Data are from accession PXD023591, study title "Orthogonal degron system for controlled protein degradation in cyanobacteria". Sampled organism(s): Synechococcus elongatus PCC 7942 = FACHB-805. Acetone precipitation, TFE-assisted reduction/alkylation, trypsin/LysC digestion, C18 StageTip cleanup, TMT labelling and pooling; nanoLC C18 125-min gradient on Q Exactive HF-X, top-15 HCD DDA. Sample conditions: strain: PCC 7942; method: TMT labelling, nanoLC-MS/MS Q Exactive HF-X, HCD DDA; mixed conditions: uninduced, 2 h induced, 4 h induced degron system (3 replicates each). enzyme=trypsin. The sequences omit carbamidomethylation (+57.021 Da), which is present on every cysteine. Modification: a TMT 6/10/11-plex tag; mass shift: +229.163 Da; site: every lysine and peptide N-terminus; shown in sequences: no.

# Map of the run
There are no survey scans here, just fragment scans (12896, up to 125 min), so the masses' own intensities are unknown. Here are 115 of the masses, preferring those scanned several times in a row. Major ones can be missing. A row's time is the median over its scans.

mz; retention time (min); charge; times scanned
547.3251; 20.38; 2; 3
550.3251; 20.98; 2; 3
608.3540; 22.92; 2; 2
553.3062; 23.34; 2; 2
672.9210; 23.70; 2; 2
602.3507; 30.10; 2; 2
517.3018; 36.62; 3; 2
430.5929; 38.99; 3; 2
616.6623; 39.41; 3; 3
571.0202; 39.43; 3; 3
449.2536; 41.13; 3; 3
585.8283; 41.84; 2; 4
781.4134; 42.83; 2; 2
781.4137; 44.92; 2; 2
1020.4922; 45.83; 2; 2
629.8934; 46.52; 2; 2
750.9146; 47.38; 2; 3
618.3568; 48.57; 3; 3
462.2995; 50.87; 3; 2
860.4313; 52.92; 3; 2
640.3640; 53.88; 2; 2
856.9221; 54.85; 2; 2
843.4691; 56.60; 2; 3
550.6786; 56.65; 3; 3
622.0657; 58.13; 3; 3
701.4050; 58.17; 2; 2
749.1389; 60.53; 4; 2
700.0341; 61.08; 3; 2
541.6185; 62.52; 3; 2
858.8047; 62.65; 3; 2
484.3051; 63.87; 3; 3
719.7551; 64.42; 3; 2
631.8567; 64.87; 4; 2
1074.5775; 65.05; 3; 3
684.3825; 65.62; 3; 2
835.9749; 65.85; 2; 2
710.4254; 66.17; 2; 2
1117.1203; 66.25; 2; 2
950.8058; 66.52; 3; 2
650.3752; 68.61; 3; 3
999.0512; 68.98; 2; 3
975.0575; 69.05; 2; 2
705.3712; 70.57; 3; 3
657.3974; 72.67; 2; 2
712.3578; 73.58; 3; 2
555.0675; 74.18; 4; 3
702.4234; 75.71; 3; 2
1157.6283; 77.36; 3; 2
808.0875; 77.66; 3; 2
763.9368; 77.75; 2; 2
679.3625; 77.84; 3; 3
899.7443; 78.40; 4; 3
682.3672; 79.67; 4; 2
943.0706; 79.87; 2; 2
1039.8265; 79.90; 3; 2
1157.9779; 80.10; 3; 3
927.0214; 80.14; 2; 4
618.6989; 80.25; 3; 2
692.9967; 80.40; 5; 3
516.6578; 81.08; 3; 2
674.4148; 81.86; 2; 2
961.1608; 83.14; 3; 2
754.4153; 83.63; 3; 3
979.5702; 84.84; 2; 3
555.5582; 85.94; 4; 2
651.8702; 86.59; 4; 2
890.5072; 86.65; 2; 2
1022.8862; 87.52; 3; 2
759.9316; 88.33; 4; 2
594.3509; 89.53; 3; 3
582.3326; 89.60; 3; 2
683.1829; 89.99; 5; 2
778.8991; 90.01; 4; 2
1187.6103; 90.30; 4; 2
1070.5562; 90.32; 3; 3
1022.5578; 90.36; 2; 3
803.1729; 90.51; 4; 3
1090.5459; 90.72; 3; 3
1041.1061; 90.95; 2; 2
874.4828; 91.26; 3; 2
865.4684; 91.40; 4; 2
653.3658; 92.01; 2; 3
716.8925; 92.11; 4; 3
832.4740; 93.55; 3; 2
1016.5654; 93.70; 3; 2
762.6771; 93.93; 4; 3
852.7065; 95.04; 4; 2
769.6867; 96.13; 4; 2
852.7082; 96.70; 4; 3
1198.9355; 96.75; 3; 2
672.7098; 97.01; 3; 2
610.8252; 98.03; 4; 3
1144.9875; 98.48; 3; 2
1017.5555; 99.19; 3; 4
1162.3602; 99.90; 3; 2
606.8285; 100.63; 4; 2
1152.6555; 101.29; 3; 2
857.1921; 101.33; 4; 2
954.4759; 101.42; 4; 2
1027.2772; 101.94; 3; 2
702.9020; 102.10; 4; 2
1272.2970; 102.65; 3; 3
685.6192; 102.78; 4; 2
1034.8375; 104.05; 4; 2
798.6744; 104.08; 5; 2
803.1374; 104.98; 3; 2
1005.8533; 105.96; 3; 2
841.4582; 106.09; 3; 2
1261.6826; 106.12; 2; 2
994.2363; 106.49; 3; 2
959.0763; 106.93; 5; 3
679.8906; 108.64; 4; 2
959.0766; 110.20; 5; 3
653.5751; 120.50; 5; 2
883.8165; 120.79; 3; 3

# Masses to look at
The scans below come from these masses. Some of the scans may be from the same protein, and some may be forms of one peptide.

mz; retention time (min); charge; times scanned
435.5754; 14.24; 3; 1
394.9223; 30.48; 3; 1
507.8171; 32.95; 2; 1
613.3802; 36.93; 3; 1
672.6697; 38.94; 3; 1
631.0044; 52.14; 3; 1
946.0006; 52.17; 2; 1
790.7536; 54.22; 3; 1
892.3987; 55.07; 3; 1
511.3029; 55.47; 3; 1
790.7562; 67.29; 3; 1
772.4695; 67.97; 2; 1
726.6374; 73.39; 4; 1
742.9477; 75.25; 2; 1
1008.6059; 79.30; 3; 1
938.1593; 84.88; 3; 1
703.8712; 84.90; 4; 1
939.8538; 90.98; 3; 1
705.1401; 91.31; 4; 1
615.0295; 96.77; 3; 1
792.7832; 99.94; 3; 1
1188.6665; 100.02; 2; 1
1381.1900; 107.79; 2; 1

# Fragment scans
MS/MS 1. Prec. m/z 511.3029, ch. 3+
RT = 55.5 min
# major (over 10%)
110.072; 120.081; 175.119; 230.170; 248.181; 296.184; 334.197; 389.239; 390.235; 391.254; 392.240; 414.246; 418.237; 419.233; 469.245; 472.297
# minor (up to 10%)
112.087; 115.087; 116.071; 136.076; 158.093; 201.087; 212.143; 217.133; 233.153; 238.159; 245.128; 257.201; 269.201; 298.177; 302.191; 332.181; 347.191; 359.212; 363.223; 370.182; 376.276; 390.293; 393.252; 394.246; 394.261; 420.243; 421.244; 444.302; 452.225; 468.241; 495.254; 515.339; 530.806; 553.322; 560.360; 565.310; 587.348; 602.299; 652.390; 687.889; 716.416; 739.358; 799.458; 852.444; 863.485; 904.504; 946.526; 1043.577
ID: EIPFFVRPAAR (secure, 99%)
What each peak is: immonium R-17 112.087; immonium F 120.081; y1-17 158.093; y1 175.119; cleaved tag 230.170; b1 359.212; y4 414.246; a2 444.302; b2 472.297; y9^2 530.806; y5-17 553.322; y10^2 587.348; y6-17 652.390; b4 716.416; y7-17 799.458; b5 863.485; y8-17 946.526; y9-17 1043.577
Probable co-eluting peptide: AADDHLHFTLELGGYR (4+), giving y4 452.225; y5 565.310; b4 602.299; b5 739.358; b6 852.444

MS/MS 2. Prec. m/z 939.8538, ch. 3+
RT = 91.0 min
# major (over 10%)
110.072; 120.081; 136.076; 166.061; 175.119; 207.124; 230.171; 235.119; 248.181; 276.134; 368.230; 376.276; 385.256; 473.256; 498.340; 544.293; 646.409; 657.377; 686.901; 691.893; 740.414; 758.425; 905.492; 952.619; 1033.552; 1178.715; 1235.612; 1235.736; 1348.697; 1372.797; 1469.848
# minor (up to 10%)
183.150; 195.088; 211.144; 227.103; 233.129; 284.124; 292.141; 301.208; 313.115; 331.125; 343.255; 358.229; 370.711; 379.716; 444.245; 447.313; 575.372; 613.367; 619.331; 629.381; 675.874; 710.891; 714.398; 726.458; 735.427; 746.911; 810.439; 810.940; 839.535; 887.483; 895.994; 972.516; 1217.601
ID: AGDALTFQSDIPHGPELLIDLPIR (secure, 99%)
What each peak is: immonium H 110.072; immonium F 120.081; y1 175.119; int. IP-28 183.150; int. HG 195.088; int. PH-28 207.124; int. IP 211.144; int. PE 227.103; cleaved tag 230.171; int. PH 235.119; int. FQ 276.134; int. GPE 284.124; int. PHG 292.141; b1 301.208; int. QSD-18 313.115; int. QSD 331.125; b2 358.229; y3-17 368.230; y3 385.256; b3 473.256; y4 498.340; b4 544.293; y5 613.367; a5 629.381; b5 657.377; y12^2 686.901; y6 726.458; y13^2 735.427; b6-18 740.414; b6 758.425; y7 839.535; b7-18 887.483; b7 905.492; y8 952.619; b8 1033.552; y10 1178.715; b10-18 1217.601; b10 1235.612; y11 1235.736; b11 1348.697; y12 1372.797; y13 1469.848

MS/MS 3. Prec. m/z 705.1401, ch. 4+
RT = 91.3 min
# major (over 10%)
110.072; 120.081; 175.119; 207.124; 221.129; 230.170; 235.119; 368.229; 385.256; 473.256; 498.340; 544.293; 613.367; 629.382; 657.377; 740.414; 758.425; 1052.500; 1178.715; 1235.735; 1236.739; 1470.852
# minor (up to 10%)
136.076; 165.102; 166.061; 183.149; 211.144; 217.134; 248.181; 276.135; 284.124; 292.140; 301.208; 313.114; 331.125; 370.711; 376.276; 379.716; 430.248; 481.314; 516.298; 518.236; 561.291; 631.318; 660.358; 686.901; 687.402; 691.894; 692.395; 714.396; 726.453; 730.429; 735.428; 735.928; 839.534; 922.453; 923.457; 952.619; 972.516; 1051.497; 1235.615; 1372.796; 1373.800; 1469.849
Same neutral mass as scan 2, at another charge and at about the same time. The peaks in common include scan 2's y7, y8, y10, y11, y12, y12^2, y13 and y13^2.
ID: AGDALTFQSDIPHGPELLIDLPIR (secure, 99%)
What each peak is: immonium H 110.072; immonium F 120.081; y1 175.119; int. IP-28 183.149; int. PH-28 207.124; int. IP 211.144; cleaved tag 230.170; int. PH 235.119; int. FQ 276.135; int. GPE 284.124; int. PHG 292.140; b1 301.208; int. QSD-18 313.114; int. QSD 331.125; y3-17 368.229; y3 385.256; b3 473.256; y4-17 481.314; y4 498.340; a4 516.298; int. PHGPE 518.236; b4 544.293; y5 613.367; a5 629.382; int. PHGPEL 631.318; b5 657.377; y12^2 686.901; y12^2+i 687.402; y6 726.453; a6 730.429; y13^2 735.428; y13^2+i 735.928; b6-18 740.414; b6 758.425; y7 839.534; y8 952.619; y10 1178.715; b10 1235.615; y11 1235.735; y11+i 1236.739; y12 1372.796; y12+i 1373.800; y13 1469.849; y13+i 1470.852

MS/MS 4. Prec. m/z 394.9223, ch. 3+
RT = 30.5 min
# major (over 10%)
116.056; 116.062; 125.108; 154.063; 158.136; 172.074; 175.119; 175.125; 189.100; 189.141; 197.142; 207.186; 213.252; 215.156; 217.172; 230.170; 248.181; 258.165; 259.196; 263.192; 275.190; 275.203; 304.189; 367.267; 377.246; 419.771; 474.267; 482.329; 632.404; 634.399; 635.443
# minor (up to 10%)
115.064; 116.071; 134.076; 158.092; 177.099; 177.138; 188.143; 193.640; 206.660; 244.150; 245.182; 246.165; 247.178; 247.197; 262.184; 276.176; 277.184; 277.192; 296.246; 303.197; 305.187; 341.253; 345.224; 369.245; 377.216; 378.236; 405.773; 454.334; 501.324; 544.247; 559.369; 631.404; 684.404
ID: RIPIEVAR (probable, 90%)
What each peak is: y1-17 158.092; y1 175.119; b1^2 193.640; cleaved tag 230.170; y3 345.224; b5^2 419.771; y4 474.267; b2-17 482.329; y6 684.404

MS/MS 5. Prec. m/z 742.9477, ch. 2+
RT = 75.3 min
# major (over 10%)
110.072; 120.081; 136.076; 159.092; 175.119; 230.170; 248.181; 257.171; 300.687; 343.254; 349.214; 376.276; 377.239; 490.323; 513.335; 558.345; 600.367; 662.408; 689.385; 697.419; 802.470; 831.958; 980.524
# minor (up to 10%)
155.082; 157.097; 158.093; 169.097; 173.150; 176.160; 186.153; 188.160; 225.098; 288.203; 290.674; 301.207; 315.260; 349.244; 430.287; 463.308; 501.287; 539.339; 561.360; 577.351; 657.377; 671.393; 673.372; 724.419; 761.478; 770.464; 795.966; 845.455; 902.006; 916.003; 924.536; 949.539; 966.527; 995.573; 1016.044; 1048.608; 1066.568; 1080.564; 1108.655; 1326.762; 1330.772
ID: FLATVFNSK (secure, 99%)
What each peak is: immonium F 120.081; cleaved tag 230.170; a1 349.244; y1 376.276; b1 377.239; y2 463.308; b2 490.323; b3 561.360; y3 577.351; b4 662.408; y4 724.419; b5 761.478; y6 924.536; y7 995.573; y8 1108.655
Probable co-eluting peptide: LSQMLFVTLREDPAEAEIPSHK (4+), giving b2 430.287; y2 513.335; b3 558.345; y3 600.367; b4 689.385; y4 697.419; b5 802.470; b6 949.539; b7 1048.608

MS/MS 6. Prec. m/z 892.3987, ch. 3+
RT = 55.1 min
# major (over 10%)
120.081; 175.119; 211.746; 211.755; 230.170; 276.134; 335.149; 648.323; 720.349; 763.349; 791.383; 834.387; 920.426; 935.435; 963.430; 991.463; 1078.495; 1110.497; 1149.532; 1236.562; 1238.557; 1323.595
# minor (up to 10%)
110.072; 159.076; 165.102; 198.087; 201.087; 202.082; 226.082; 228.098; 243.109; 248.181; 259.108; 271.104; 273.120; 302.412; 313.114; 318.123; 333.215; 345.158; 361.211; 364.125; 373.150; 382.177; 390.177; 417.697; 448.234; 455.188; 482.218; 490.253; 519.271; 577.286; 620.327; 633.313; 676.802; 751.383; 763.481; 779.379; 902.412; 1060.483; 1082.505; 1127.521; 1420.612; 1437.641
ID: MESADAEFQNSSASAEASNALCR (secure, 99%)
What each peak is: immonium F 120.081; int. SA 159.076; y1 175.119; int. AE 201.087; int. NS 202.082; cleaved tag 230.170; int. QN 243.109; int. ASN 273.120; int. FQ 276.134; y2-17 318.123; a1 333.215; y2 335.149; int. ALC 345.158; b1 361.211; int. FQN 390.177; y3 448.234; b2 490.253; y4 519.271; b3 577.286; a4 620.327; y5 633.313; b4 648.323; y6 720.349; b5 763.349; y7 791.383; b6 834.387; y8-18 902.412; y8 920.426; a7 935.435; b7 963.430; y9 991.463; y10-18 1060.483; y10 1078.495; a8 1082.505; b8 1110.497; y11 1149.532; y12 1236.562; b9 1238.557; y13 1323.595; y14-17 1420.612; y14 1437.641

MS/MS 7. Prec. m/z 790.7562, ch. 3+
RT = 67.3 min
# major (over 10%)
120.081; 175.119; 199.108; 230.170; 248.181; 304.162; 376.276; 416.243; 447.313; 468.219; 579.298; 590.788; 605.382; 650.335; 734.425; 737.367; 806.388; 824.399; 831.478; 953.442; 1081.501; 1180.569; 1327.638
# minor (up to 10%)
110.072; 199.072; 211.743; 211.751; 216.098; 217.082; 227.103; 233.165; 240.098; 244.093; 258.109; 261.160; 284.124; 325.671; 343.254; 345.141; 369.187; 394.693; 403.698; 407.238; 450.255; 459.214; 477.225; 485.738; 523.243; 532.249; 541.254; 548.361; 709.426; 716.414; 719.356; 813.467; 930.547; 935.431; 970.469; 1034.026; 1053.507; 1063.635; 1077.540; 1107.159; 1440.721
ID: GYEASSEQVFLVPEGTAK (secure, 99%)
What each peak is: immonium F 120.081; int. SE-18 199.072; int. PE-28 199.108; int. SE 217.082; int. PE 227.103; cleaved tag 230.170; int. FL-28 233.165; int. EQ-18 240.098; int. EQ 258.109; int. FL 261.160; int. PEG 284.124; int. SEQ 345.141; y1 376.276; y6-18^2 407.238; y6^2 416.243; y2 447.313; b2 450.255; y3 548.361; b3 579.298; y4 605.382; b4 650.335; y5-18 716.414; b5-18 719.356; y5 734.425; b5 737.367; b6-18 806.388; y6-18 813.467; b6 824.399; y6 831.478; y7 930.547; b7-18 935.431; b7 953.442; y17-17^2 1034.026; a8 1053.507; b8 1081.501; b9 1180.569; b10 1327.638; b11 1440.721

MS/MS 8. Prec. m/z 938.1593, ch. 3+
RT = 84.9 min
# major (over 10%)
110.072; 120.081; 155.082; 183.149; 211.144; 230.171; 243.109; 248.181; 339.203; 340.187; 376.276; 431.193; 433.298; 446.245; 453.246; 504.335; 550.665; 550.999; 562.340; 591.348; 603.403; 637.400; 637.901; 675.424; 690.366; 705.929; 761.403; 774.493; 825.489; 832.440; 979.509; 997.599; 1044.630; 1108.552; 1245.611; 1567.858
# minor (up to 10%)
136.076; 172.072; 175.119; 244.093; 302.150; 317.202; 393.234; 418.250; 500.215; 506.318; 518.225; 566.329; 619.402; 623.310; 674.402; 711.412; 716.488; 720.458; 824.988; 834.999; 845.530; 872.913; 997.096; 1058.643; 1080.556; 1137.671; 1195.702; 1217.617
ID: SEPFAAFEHPGFESIYVLEGK (secure, 99%)
What each peak is: immonium H 110.072; immonium F 120.081; immonium Y 136.076; int. PG 155.082; cleaved tag 230.171; int. PGF 302.150; b1 317.202; y1 376.276; a2 418.250; int. PGFE 431.193; y2 433.298; b2 446.245; int. PGFES 518.225; y3 562.340; b9^2 623.310; y4 675.424; b4 690.366; b5 761.403; y5 774.493; b6 832.440; b14-18^2 872.913; b7 979.509; a8 1080.556; b8 1108.552; y8 1137.671; a9 1217.617; b9 1245.611; y12 1567.858

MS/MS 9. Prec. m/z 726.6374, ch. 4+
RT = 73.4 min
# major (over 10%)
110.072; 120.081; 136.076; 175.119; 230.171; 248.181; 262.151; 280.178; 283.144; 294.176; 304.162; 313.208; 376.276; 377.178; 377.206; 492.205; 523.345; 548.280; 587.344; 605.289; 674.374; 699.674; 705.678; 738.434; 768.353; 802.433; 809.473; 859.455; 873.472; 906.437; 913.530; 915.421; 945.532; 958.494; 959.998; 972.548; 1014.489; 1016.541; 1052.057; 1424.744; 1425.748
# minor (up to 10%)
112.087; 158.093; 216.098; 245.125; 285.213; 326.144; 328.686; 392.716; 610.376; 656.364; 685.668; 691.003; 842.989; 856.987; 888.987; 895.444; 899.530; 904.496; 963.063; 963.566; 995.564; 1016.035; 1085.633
ID: M(ox)PLSQAIAEHRPSLLVFYLDDSR (secure, 99%)
What each peak is: immonium H 110.072; immonium R-17 112.087; immonium F 120.081; immonium Y 136.076; y1-17 158.093; y1 175.119; int. SQ 216.098; cleaved tag 230.171; y2-17 245.125; y2 262.151; y3 377.178; b1 377.206; y4 492.205; b3-64 523.345; b3 587.344; y5 605.289; b4-64 610.376; b4-18 656.364; b4 674.374; b5-64 738.434; y6 768.353; b5 802.433; b6-64 809.473; y14^2 859.455; b6 873.472; b14^2 888.987; y7 915.421; b15^2 945.532; y8 1014.489; y17^2 1016.035; y17^2+i 1016.541; y12 1424.744; y12+i 1425.748

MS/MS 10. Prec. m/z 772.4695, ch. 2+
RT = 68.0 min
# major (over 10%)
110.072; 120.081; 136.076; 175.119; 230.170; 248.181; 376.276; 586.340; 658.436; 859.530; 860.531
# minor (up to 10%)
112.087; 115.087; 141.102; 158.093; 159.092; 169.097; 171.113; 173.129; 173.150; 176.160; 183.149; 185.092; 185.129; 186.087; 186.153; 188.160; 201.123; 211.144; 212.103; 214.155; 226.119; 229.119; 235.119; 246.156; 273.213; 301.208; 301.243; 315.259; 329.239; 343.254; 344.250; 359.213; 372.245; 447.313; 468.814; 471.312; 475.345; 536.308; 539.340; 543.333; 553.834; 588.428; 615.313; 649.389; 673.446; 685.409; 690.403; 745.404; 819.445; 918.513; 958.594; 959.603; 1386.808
ID: AAVDVPLLCK (secure, 99%)
What each peak is: cleaved tag 230.170; a1 273.213; b1 301.208; a2 344.250; b2 372.245; y1 376.276; b3 471.312; y2 536.308; b4 586.340; y3 649.389; b5 685.409; y5 859.530; y6 958.594

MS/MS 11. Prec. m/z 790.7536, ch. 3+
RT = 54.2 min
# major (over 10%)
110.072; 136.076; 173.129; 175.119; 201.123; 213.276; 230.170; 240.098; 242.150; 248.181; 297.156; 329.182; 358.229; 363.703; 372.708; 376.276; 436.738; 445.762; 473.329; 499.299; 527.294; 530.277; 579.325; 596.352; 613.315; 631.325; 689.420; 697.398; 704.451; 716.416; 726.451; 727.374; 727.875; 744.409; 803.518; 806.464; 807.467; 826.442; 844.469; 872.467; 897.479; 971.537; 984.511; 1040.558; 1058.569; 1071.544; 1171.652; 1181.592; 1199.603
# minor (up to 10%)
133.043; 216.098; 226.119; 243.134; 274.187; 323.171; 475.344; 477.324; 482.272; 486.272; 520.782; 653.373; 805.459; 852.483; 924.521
ID: QGDTLQVSIQSSAETPPQVR (secure, 99%)
What each peak is: int. SI-28 173.129; y1 175.119; int. SI 201.123; int. QS 216.098; int. PQ 226.119; cleaved tag 230.170; int. LQ 242.150; y2 274.187; int. PPQ 323.171; int. SIQ 329.182; b1 358.229; y4-17 482.272; y4 499.299; b3 530.277; y5-17 579.325; y5 596.352; b4-18 613.315; b4 631.325; y6 697.398; a5 716.416; b5 744.409; y7 826.442; a6 844.469; b6 872.467; y8 897.479; b7 971.537; y9 984.511; b8-18 1040.558; b8 1058.569; y10 1071.544; b9 1171.652; y11-18 1181.592; y11 1199.603

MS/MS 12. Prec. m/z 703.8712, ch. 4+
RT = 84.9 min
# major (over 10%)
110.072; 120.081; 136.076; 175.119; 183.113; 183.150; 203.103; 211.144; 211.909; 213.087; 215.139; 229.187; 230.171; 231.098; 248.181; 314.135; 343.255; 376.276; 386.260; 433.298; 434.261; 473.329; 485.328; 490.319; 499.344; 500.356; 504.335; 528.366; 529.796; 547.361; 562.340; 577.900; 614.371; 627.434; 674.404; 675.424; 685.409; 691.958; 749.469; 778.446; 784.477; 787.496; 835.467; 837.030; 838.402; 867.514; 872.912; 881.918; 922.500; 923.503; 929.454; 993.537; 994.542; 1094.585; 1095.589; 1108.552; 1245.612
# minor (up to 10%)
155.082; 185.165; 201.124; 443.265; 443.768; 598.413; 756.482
Same neutral mass as scan 8, in a different charge state and at about the same time. Recurring here: that scan's b8, b9, y1, y2, y3 and y4.
ID: SEPFAAFEHPGFESIYVLEGK (probable, 90%)
What each peak is: immonium H 110.072; immonium F 120.081; immonium Y 136.076; cleaved tag 230.171; y1 376.276; y2 433.298; y3 562.340; y4 675.424; y5-18 756.482; b13^2 838.402; b14-18^2 872.912; b14^2 881.918; b15-18^2 929.454; b8 1108.552; b9 1245.612

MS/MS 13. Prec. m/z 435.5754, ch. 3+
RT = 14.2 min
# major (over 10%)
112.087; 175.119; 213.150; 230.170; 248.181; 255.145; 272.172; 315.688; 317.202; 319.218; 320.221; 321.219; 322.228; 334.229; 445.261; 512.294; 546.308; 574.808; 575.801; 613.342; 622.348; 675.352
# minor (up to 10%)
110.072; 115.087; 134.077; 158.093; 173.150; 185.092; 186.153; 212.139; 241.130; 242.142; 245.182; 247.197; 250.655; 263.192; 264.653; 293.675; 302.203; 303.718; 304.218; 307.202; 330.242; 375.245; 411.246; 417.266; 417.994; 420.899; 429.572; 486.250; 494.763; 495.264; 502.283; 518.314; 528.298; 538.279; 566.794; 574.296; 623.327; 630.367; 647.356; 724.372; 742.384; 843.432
ID: SQTETTRPR (secure, 99%)
What each peak is: immonium R-17 112.087; y1-17 158.093; y1 175.119; cleaved tag 230.170; y2-17 255.145; y2 272.172; y5^2 315.688; b1 317.202; y3-17 411.246; a2 417.266; precursor-18^3 429.572; b2 445.261; y8-17^2 486.250; y8^2 494.763; y4-17 512.294; a3 518.314; b3-18 528.298; b3 546.308; y5-17 613.342; y5 630.367; a4 647.356; b4 675.352; y6-17 742.384; y7-17 843.432

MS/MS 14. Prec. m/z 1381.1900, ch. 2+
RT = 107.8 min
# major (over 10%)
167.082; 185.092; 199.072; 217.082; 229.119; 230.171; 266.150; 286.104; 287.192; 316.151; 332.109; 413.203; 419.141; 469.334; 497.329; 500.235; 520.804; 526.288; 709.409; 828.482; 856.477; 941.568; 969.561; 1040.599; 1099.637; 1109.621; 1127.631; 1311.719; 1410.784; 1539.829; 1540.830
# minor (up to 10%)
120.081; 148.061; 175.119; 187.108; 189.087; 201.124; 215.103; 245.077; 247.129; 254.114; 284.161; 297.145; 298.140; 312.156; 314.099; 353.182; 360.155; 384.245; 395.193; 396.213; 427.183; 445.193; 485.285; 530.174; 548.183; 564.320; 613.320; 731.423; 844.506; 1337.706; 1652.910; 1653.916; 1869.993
ID: GPIPDFIASPSVEISEVESSEDVE (secure, 99%)
What each peak is: immonium F 120.081; y1 148.061; int. SP-18 167.082; int. SP 185.092; int. SV 187.108; int. SE-28 189.087; int. SE-18 199.072; int. IS 201.124; int. DV 215.103; int. SE 217.082; y2-18 229.119; cleaved tag 230.171; int. ED 245.077; y2 247.129; int. PSV-18 266.150; int. PSV 284.161; b1 287.192; int. SVE-18 298.140; int. SED-18 314.099; int. SVE 316.151; int. SED 332.109; int. PDF 360.155; b2 384.245; int. PSVE 413.203; int. SSED 419.141; int. SEVE 445.193; a3 469.334; b3 497.329; int. PSVEI 526.288; int. PSVEIS 613.320; b5 709.409; a6 828.482; b6 856.477; a7 941.568; b7 969.561; b8 1040.599; a9 1099.637; b9-18 1109.621; b9 1127.631; b11 1311.719; b12 1410.784; b13 1539.829; b13+i 1540.830; b14 1652.910; b14+i 1653.916

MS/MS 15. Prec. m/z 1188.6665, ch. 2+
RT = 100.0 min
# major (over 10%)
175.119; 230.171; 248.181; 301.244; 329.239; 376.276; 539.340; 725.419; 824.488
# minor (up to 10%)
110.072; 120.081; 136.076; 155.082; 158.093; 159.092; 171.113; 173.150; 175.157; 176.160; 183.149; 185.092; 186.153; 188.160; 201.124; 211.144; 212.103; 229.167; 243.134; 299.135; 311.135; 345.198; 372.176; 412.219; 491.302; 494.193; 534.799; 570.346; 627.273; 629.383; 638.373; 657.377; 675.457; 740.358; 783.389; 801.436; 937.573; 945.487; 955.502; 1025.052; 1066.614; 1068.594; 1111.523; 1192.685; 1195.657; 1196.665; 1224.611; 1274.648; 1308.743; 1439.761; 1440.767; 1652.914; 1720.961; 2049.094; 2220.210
ID: VPGSSPSNILEEIVWYK (secure, 99%)
What each peak is: immonium Y 136.076; int. PG 155.082; immonium W 159.092; int. SP 185.092; cleaved tag 230.171; int. LE 243.134; int. PSN 299.135; a1 301.244; b1 329.239; int. LEE 372.176; y1 376.276; int. PSNI 412.219; y2 539.340; b4 570.346; a5 629.383; b5 657.377; y3 725.419; y4 824.488; y5 937.573; b8 955.502; y6 1066.614; b9 1068.594; y7 1195.657; y7+i 1196.665; y8 1308.743; b12 1439.761; b12+i 1440.767

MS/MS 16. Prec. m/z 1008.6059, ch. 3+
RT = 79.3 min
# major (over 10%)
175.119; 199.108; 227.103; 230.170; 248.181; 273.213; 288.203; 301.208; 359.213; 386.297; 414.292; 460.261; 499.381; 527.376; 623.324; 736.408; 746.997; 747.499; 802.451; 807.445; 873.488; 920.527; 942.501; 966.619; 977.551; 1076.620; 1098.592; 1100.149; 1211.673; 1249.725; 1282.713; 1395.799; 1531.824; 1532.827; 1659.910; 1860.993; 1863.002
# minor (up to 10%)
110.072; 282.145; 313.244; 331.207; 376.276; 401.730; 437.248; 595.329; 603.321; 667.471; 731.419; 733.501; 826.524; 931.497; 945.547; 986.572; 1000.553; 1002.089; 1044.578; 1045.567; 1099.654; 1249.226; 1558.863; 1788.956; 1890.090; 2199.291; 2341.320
ID: ALIPTTPVLKPGGYLLTVQGATQAR (probable, 90%)
What each peak is: y1 175.119; cleaved tag 230.170; a1 273.213; b1 301.208; a2 386.297; b2 414.292; a3 499.381; b3 527.376; y6 603.321; int. PVLK 667.471; b10^2 746.997; b10^2+i 747.499; b6 826.524; y9 931.497; y10 1044.578; y19^2 1099.654; y22^2 1249.226; y15 1531.824; y15+i 1532.827
Probable co-eluting peptide: ETYLALGVPGASVAEGVR (2+), giving y3 331.207; b2 460.261; b3 623.324; b4 736.408; b5 807.445; b6 920.527; y10 942.501; b7 977.551; b8 1076.620; y12 1098.592; y13 1211.673; y14 1282.713; y15 1395.799; b14 1558.863; y17 1659.910

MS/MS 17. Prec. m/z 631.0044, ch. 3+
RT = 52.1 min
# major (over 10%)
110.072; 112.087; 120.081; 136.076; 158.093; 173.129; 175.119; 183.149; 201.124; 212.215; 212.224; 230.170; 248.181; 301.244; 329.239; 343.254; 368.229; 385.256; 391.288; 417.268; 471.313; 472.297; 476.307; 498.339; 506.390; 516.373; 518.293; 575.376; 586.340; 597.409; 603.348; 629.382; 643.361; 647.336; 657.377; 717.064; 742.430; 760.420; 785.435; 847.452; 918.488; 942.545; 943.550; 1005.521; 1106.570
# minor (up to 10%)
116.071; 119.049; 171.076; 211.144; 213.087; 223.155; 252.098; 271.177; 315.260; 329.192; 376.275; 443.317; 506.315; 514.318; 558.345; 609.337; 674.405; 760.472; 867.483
ID: IENAQTSASLETLER (secure, 99%)
What each peak is: immonium R-17 112.087; y1-17 158.093; y1 175.119; cleaved tag 230.170; a1 315.260; b1 343.254; b2 472.297; y4 518.293; a3 558.345; b3 586.340; a4 629.382; y5 647.336; b4 657.377; y6 760.420; b5 785.435; y7 847.452; y8 918.488; y9 1005.521; y10 1106.570

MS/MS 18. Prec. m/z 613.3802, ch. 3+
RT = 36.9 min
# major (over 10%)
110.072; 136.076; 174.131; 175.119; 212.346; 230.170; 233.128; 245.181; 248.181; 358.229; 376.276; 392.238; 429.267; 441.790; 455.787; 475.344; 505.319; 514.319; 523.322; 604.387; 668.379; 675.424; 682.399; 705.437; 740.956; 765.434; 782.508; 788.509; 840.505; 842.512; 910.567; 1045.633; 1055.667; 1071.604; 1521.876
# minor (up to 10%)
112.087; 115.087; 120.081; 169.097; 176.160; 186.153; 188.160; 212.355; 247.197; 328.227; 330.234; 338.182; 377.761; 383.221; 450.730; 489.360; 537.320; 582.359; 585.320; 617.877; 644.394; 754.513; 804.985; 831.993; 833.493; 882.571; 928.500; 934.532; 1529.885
ID: QAPTRPAVIAEVK (secure, 99%)
What each peak is: immonium R-17 112.087; cleaved tag 230.170; a1 330.234; b1 358.229; y1 376.276; b5^2 392.238; b2 429.267; y2 475.344; b9^2 582.359; y3 604.387; b10^2 617.877; y4 675.424; b11^2 682.399; y11^2 705.437; y12^2 740.956; y5 788.509; b7-17 934.532; y8 1055.667

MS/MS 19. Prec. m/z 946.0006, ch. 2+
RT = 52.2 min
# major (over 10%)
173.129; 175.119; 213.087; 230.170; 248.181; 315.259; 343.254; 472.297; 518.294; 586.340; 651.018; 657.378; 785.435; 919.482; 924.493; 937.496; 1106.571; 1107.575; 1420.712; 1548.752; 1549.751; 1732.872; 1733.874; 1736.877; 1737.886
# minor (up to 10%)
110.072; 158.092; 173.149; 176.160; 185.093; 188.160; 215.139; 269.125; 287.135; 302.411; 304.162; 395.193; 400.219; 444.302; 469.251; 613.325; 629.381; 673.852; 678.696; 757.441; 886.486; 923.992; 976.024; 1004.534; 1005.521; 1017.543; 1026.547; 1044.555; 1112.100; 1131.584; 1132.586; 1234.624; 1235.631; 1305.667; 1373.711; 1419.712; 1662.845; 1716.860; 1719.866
The same neutral mass as scan 17, in a different charge state and at about the same time. Recurring here: that scan's b2, b3, b4, b5, y1, y4, y9 and y10.
ID: IENAQTSASLETLER (secure, 99%)
What each peak is: y1-17 158.092; y1 175.119; int. TL 215.139; cleaved tag 230.170; y2-17 287.135; y2 304.162; a1 315.259; b1 343.254; y3-17 400.219; a2 444.302; b2 472.297; y4 518.294; b3 586.340; a4 629.381; b4 657.378; a5 757.441; b5 785.435; b6 886.486; precursor-17^2 937.496; y9 1005.521; b8-18 1026.547; b8 1044.555; y10 1106.571; y10+i 1107.575; b9 1131.584; y11 1234.624; y11+i 1235.631; y12 1305.667; b11 1373.711; y13 1419.712; y14 1548.752; y14+i 1549.751

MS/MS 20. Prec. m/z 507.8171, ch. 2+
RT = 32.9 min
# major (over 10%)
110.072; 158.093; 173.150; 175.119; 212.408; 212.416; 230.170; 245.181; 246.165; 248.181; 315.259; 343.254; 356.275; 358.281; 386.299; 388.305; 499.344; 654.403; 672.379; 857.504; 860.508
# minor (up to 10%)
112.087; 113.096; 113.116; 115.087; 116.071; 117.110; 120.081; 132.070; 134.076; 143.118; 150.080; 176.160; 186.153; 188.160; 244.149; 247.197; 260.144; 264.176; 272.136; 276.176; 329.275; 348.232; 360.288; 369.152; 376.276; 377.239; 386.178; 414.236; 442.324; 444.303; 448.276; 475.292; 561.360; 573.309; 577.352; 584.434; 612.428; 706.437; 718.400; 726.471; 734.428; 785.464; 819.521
ID: LVGINNR (secure, 99%)
What each peak is: immonium R-17 112.087; y1-17 158.093; y1 175.119; cleaved tag 230.170; y2-17 272.136; a1 315.259; b1 343.254; y3-17 386.178; b2 442.324; b3 499.344; y5 573.309; a4 584.434; b4 612.428; y6 672.379; b5 726.471

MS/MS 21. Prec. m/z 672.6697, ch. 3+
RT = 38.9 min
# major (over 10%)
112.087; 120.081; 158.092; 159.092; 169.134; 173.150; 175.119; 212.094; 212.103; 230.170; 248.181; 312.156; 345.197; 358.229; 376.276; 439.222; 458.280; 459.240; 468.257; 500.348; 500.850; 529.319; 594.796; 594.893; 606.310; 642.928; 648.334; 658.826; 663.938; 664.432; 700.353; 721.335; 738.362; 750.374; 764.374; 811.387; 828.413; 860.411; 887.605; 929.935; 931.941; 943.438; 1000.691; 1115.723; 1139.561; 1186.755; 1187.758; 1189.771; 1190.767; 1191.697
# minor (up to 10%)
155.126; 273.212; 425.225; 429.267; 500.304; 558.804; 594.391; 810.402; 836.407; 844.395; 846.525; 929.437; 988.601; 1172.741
ID: DNFDRPVDQPNWQR (secure, 99%)
What each peak is: immonium R-17 112.087; immonium F 120.081; y1-17 158.092; immonium W 159.092; y1 175.119; cleaved tag 230.170; int. PVD 312.156; b1 345.197; b5^2 439.222; b2 459.240; int. DRPV 468.257; b8^2 594.796; b3 606.310; y10^2 648.334; b9^2 658.826; y5 700.353; b4 721.335; b11^2 764.374; y6-17 811.387; y6 828.413; y13^2 836.407; b5-17 860.411; y7 943.438; y9 1139.561

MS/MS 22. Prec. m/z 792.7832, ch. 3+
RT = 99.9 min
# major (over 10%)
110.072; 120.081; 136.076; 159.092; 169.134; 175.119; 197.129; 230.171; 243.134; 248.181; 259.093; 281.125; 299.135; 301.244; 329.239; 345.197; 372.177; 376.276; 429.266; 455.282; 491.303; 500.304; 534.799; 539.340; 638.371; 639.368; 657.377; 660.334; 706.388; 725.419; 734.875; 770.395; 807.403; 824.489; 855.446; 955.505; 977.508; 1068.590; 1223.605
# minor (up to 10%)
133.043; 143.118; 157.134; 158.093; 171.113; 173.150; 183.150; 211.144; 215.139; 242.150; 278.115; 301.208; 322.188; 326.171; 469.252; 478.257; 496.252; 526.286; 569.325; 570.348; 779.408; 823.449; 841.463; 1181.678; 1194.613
Same neutral mass as scan 15, in a different charge state and at about the same time. Shared peaks include scan 15's b4, b5, b8, b9, y1, y2, y3 and y4.
ID: VPGSSPSNILEEIVWYK (secure, 99%)
What each peak is: immonium Y 136.076; immonium W 159.092; cleaved tag 230.171; int. PSN-18 281.125; int. PSN 299.135; a1 301.244; b1 329.239; int. LEE 372.177; y1 376.276; y2 539.340; b4 570.348; b5-18 639.368; b5 657.377; y3 725.419; b7-18 823.449; y4 824.489; b7 841.463; b8 955.505; b9 1068.590; b10 1181.678

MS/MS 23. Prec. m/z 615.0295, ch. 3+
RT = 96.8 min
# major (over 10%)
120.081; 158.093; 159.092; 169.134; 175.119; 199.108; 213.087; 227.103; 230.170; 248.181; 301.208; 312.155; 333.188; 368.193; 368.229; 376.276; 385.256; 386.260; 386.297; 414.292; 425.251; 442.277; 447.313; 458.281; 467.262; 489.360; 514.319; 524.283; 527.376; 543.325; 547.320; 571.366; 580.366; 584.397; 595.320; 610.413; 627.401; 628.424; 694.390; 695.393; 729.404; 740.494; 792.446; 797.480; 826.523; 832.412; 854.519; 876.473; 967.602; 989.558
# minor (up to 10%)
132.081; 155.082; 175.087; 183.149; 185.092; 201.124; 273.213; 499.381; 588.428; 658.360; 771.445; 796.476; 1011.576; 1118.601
ID: ALITPELFWTGPLR (secure, 99%)
What each peak is: immonium F 120.081; int. GP 155.082; y1-17 158.093; immonium W 159.092; y1 175.119; int. TP 199.108; int. PE 227.103; cleaved tag 230.170; a1 273.213; b1 301.208; y3-17 368.229; y3 385.256; a2 386.297; b2 414.292; y4-17 425.251; y4 442.277; a3 499.381; b3 527.376; y5 543.325; b4-18 610.413; b4 628.424; y6 729.404; a6 826.523; b6 854.519; y7 876.473; b7 967.602; y8 989.558; y9 1118.601

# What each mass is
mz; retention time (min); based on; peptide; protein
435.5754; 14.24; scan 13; SQTETTRPR; Thioredoxin domain-containing protein (Q31K50)
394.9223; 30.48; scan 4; RIPIEVAR; Probable peptidase (Q31LW4)
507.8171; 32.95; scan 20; LVGINNR; trpC
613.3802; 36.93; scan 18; QAPTRPAVIAEVK; trpC
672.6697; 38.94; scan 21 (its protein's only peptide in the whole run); DNFDRPVDQPNWQR; Uncharacterized protein (Q31MP3) (rests on one peptide)
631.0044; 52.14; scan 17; IENAQTSASLETLER; Transcriptional regulator, XRE family with cupin sensor domain (Q31LK1)
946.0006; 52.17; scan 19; IENAQTSASLETLER; Transcriptional regulator, XRE family with cupin sensor domain (Q31LK1)
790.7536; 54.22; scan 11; QGDTLQVSIQSSAETPPQVR; Probable peptidase (Q31LW4)
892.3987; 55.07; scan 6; MESADAEFQNSSASAEASNALCR; Transcriptional regulator, XRE family with cupin sensor domain (Q31LK1)
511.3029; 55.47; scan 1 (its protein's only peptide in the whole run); EIPFFVRPAAR; Light-independent protochlorophyllide reductase subunit B-like C-terminal domain-containing protein (Q31RR9) (rests on one peptide)
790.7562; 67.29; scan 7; GYEASSEQVFLVPEGTAK; Transcriptional regulator, XRE family with cupin sensor domain (Q31LK1)
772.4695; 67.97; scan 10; AAVDVPLLCK; trpC
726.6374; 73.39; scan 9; M(ox)PLSQAIAEHRPSLLVFYLDDSR; Thioredoxin domain-containing protein (Q31K50)
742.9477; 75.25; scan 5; FLATVFNSK; Transcriptional regulator, XRE family with cupin sensor domain (Q31LK1)
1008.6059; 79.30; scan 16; ALIPTTPVLKPGGYLLTVQGATQAR; Probable peptidase (Q31LW4)
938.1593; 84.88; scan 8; SEPFAAFEHPGFESIYVLEGK; Transcriptional regulator, XRE family with cupin sensor domain (Q31LK1)
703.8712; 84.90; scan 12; SEPFAAFEHPGFESIYVLEGK; Transcriptional regulator, XRE family with cupin sensor domain (Q31LK1)
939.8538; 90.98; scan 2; AGDALTFQSDIPHGPELLIDLPIR; Transcriptional regulator, XRE family with cupin sensor domain (Q31LK1)
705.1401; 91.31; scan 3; AGDALTFQSDIPHGPELLIDLPIR; Transcriptional regulator, XRE family with cupin sensor domain (Q31LK1)
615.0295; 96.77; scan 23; ALITPELFWTGPLR; Probable peptidase (Q31LW4)
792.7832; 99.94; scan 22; VPGSSPSNILEEIVWYK; trpC
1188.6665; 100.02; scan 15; VPGSSPSNILEEIVWYK; trpC
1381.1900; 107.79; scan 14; GPIPDFIASPSVEISEVESSEDVE; Transcriptional regulator, XRE family with cupin sensor domain (Q31LK1)

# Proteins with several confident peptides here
- Scans 2, 3, 5, 6, 7, 8, 12, 14, 17 and 19: 7 peptides of Transcriptional regulator, XRE family with cupin sensor domain (Synpcc7942_2038, Q31LK1). These scans cover residues 1-23, 57-71, 86-103, 140-160 and 174-230 of its 230 residues.
- Scans 4, 11, 16 and 23: 4 peptides of Probable peptidase (Synpcc7942_1925, Q31LW4). These scans cover residues 37-56, 74-106 and 137-150 of its 283 residues.
- Scans 9 and 13: 2 peptides of Thioredoxin domain-containing protein (Synpcc7942_2539, Q31K50). These scans cover residues 52-74 and 162-170 of its 181 residues.
- Scans 10, 15, 18, 20 and 22: 4 peptides of Indole-3-glycerol phosphate synthase (trpC, Q8KPR4). These scans cover residues 23-39, 75-87, 138-147 and 214-220 of its 295 residues.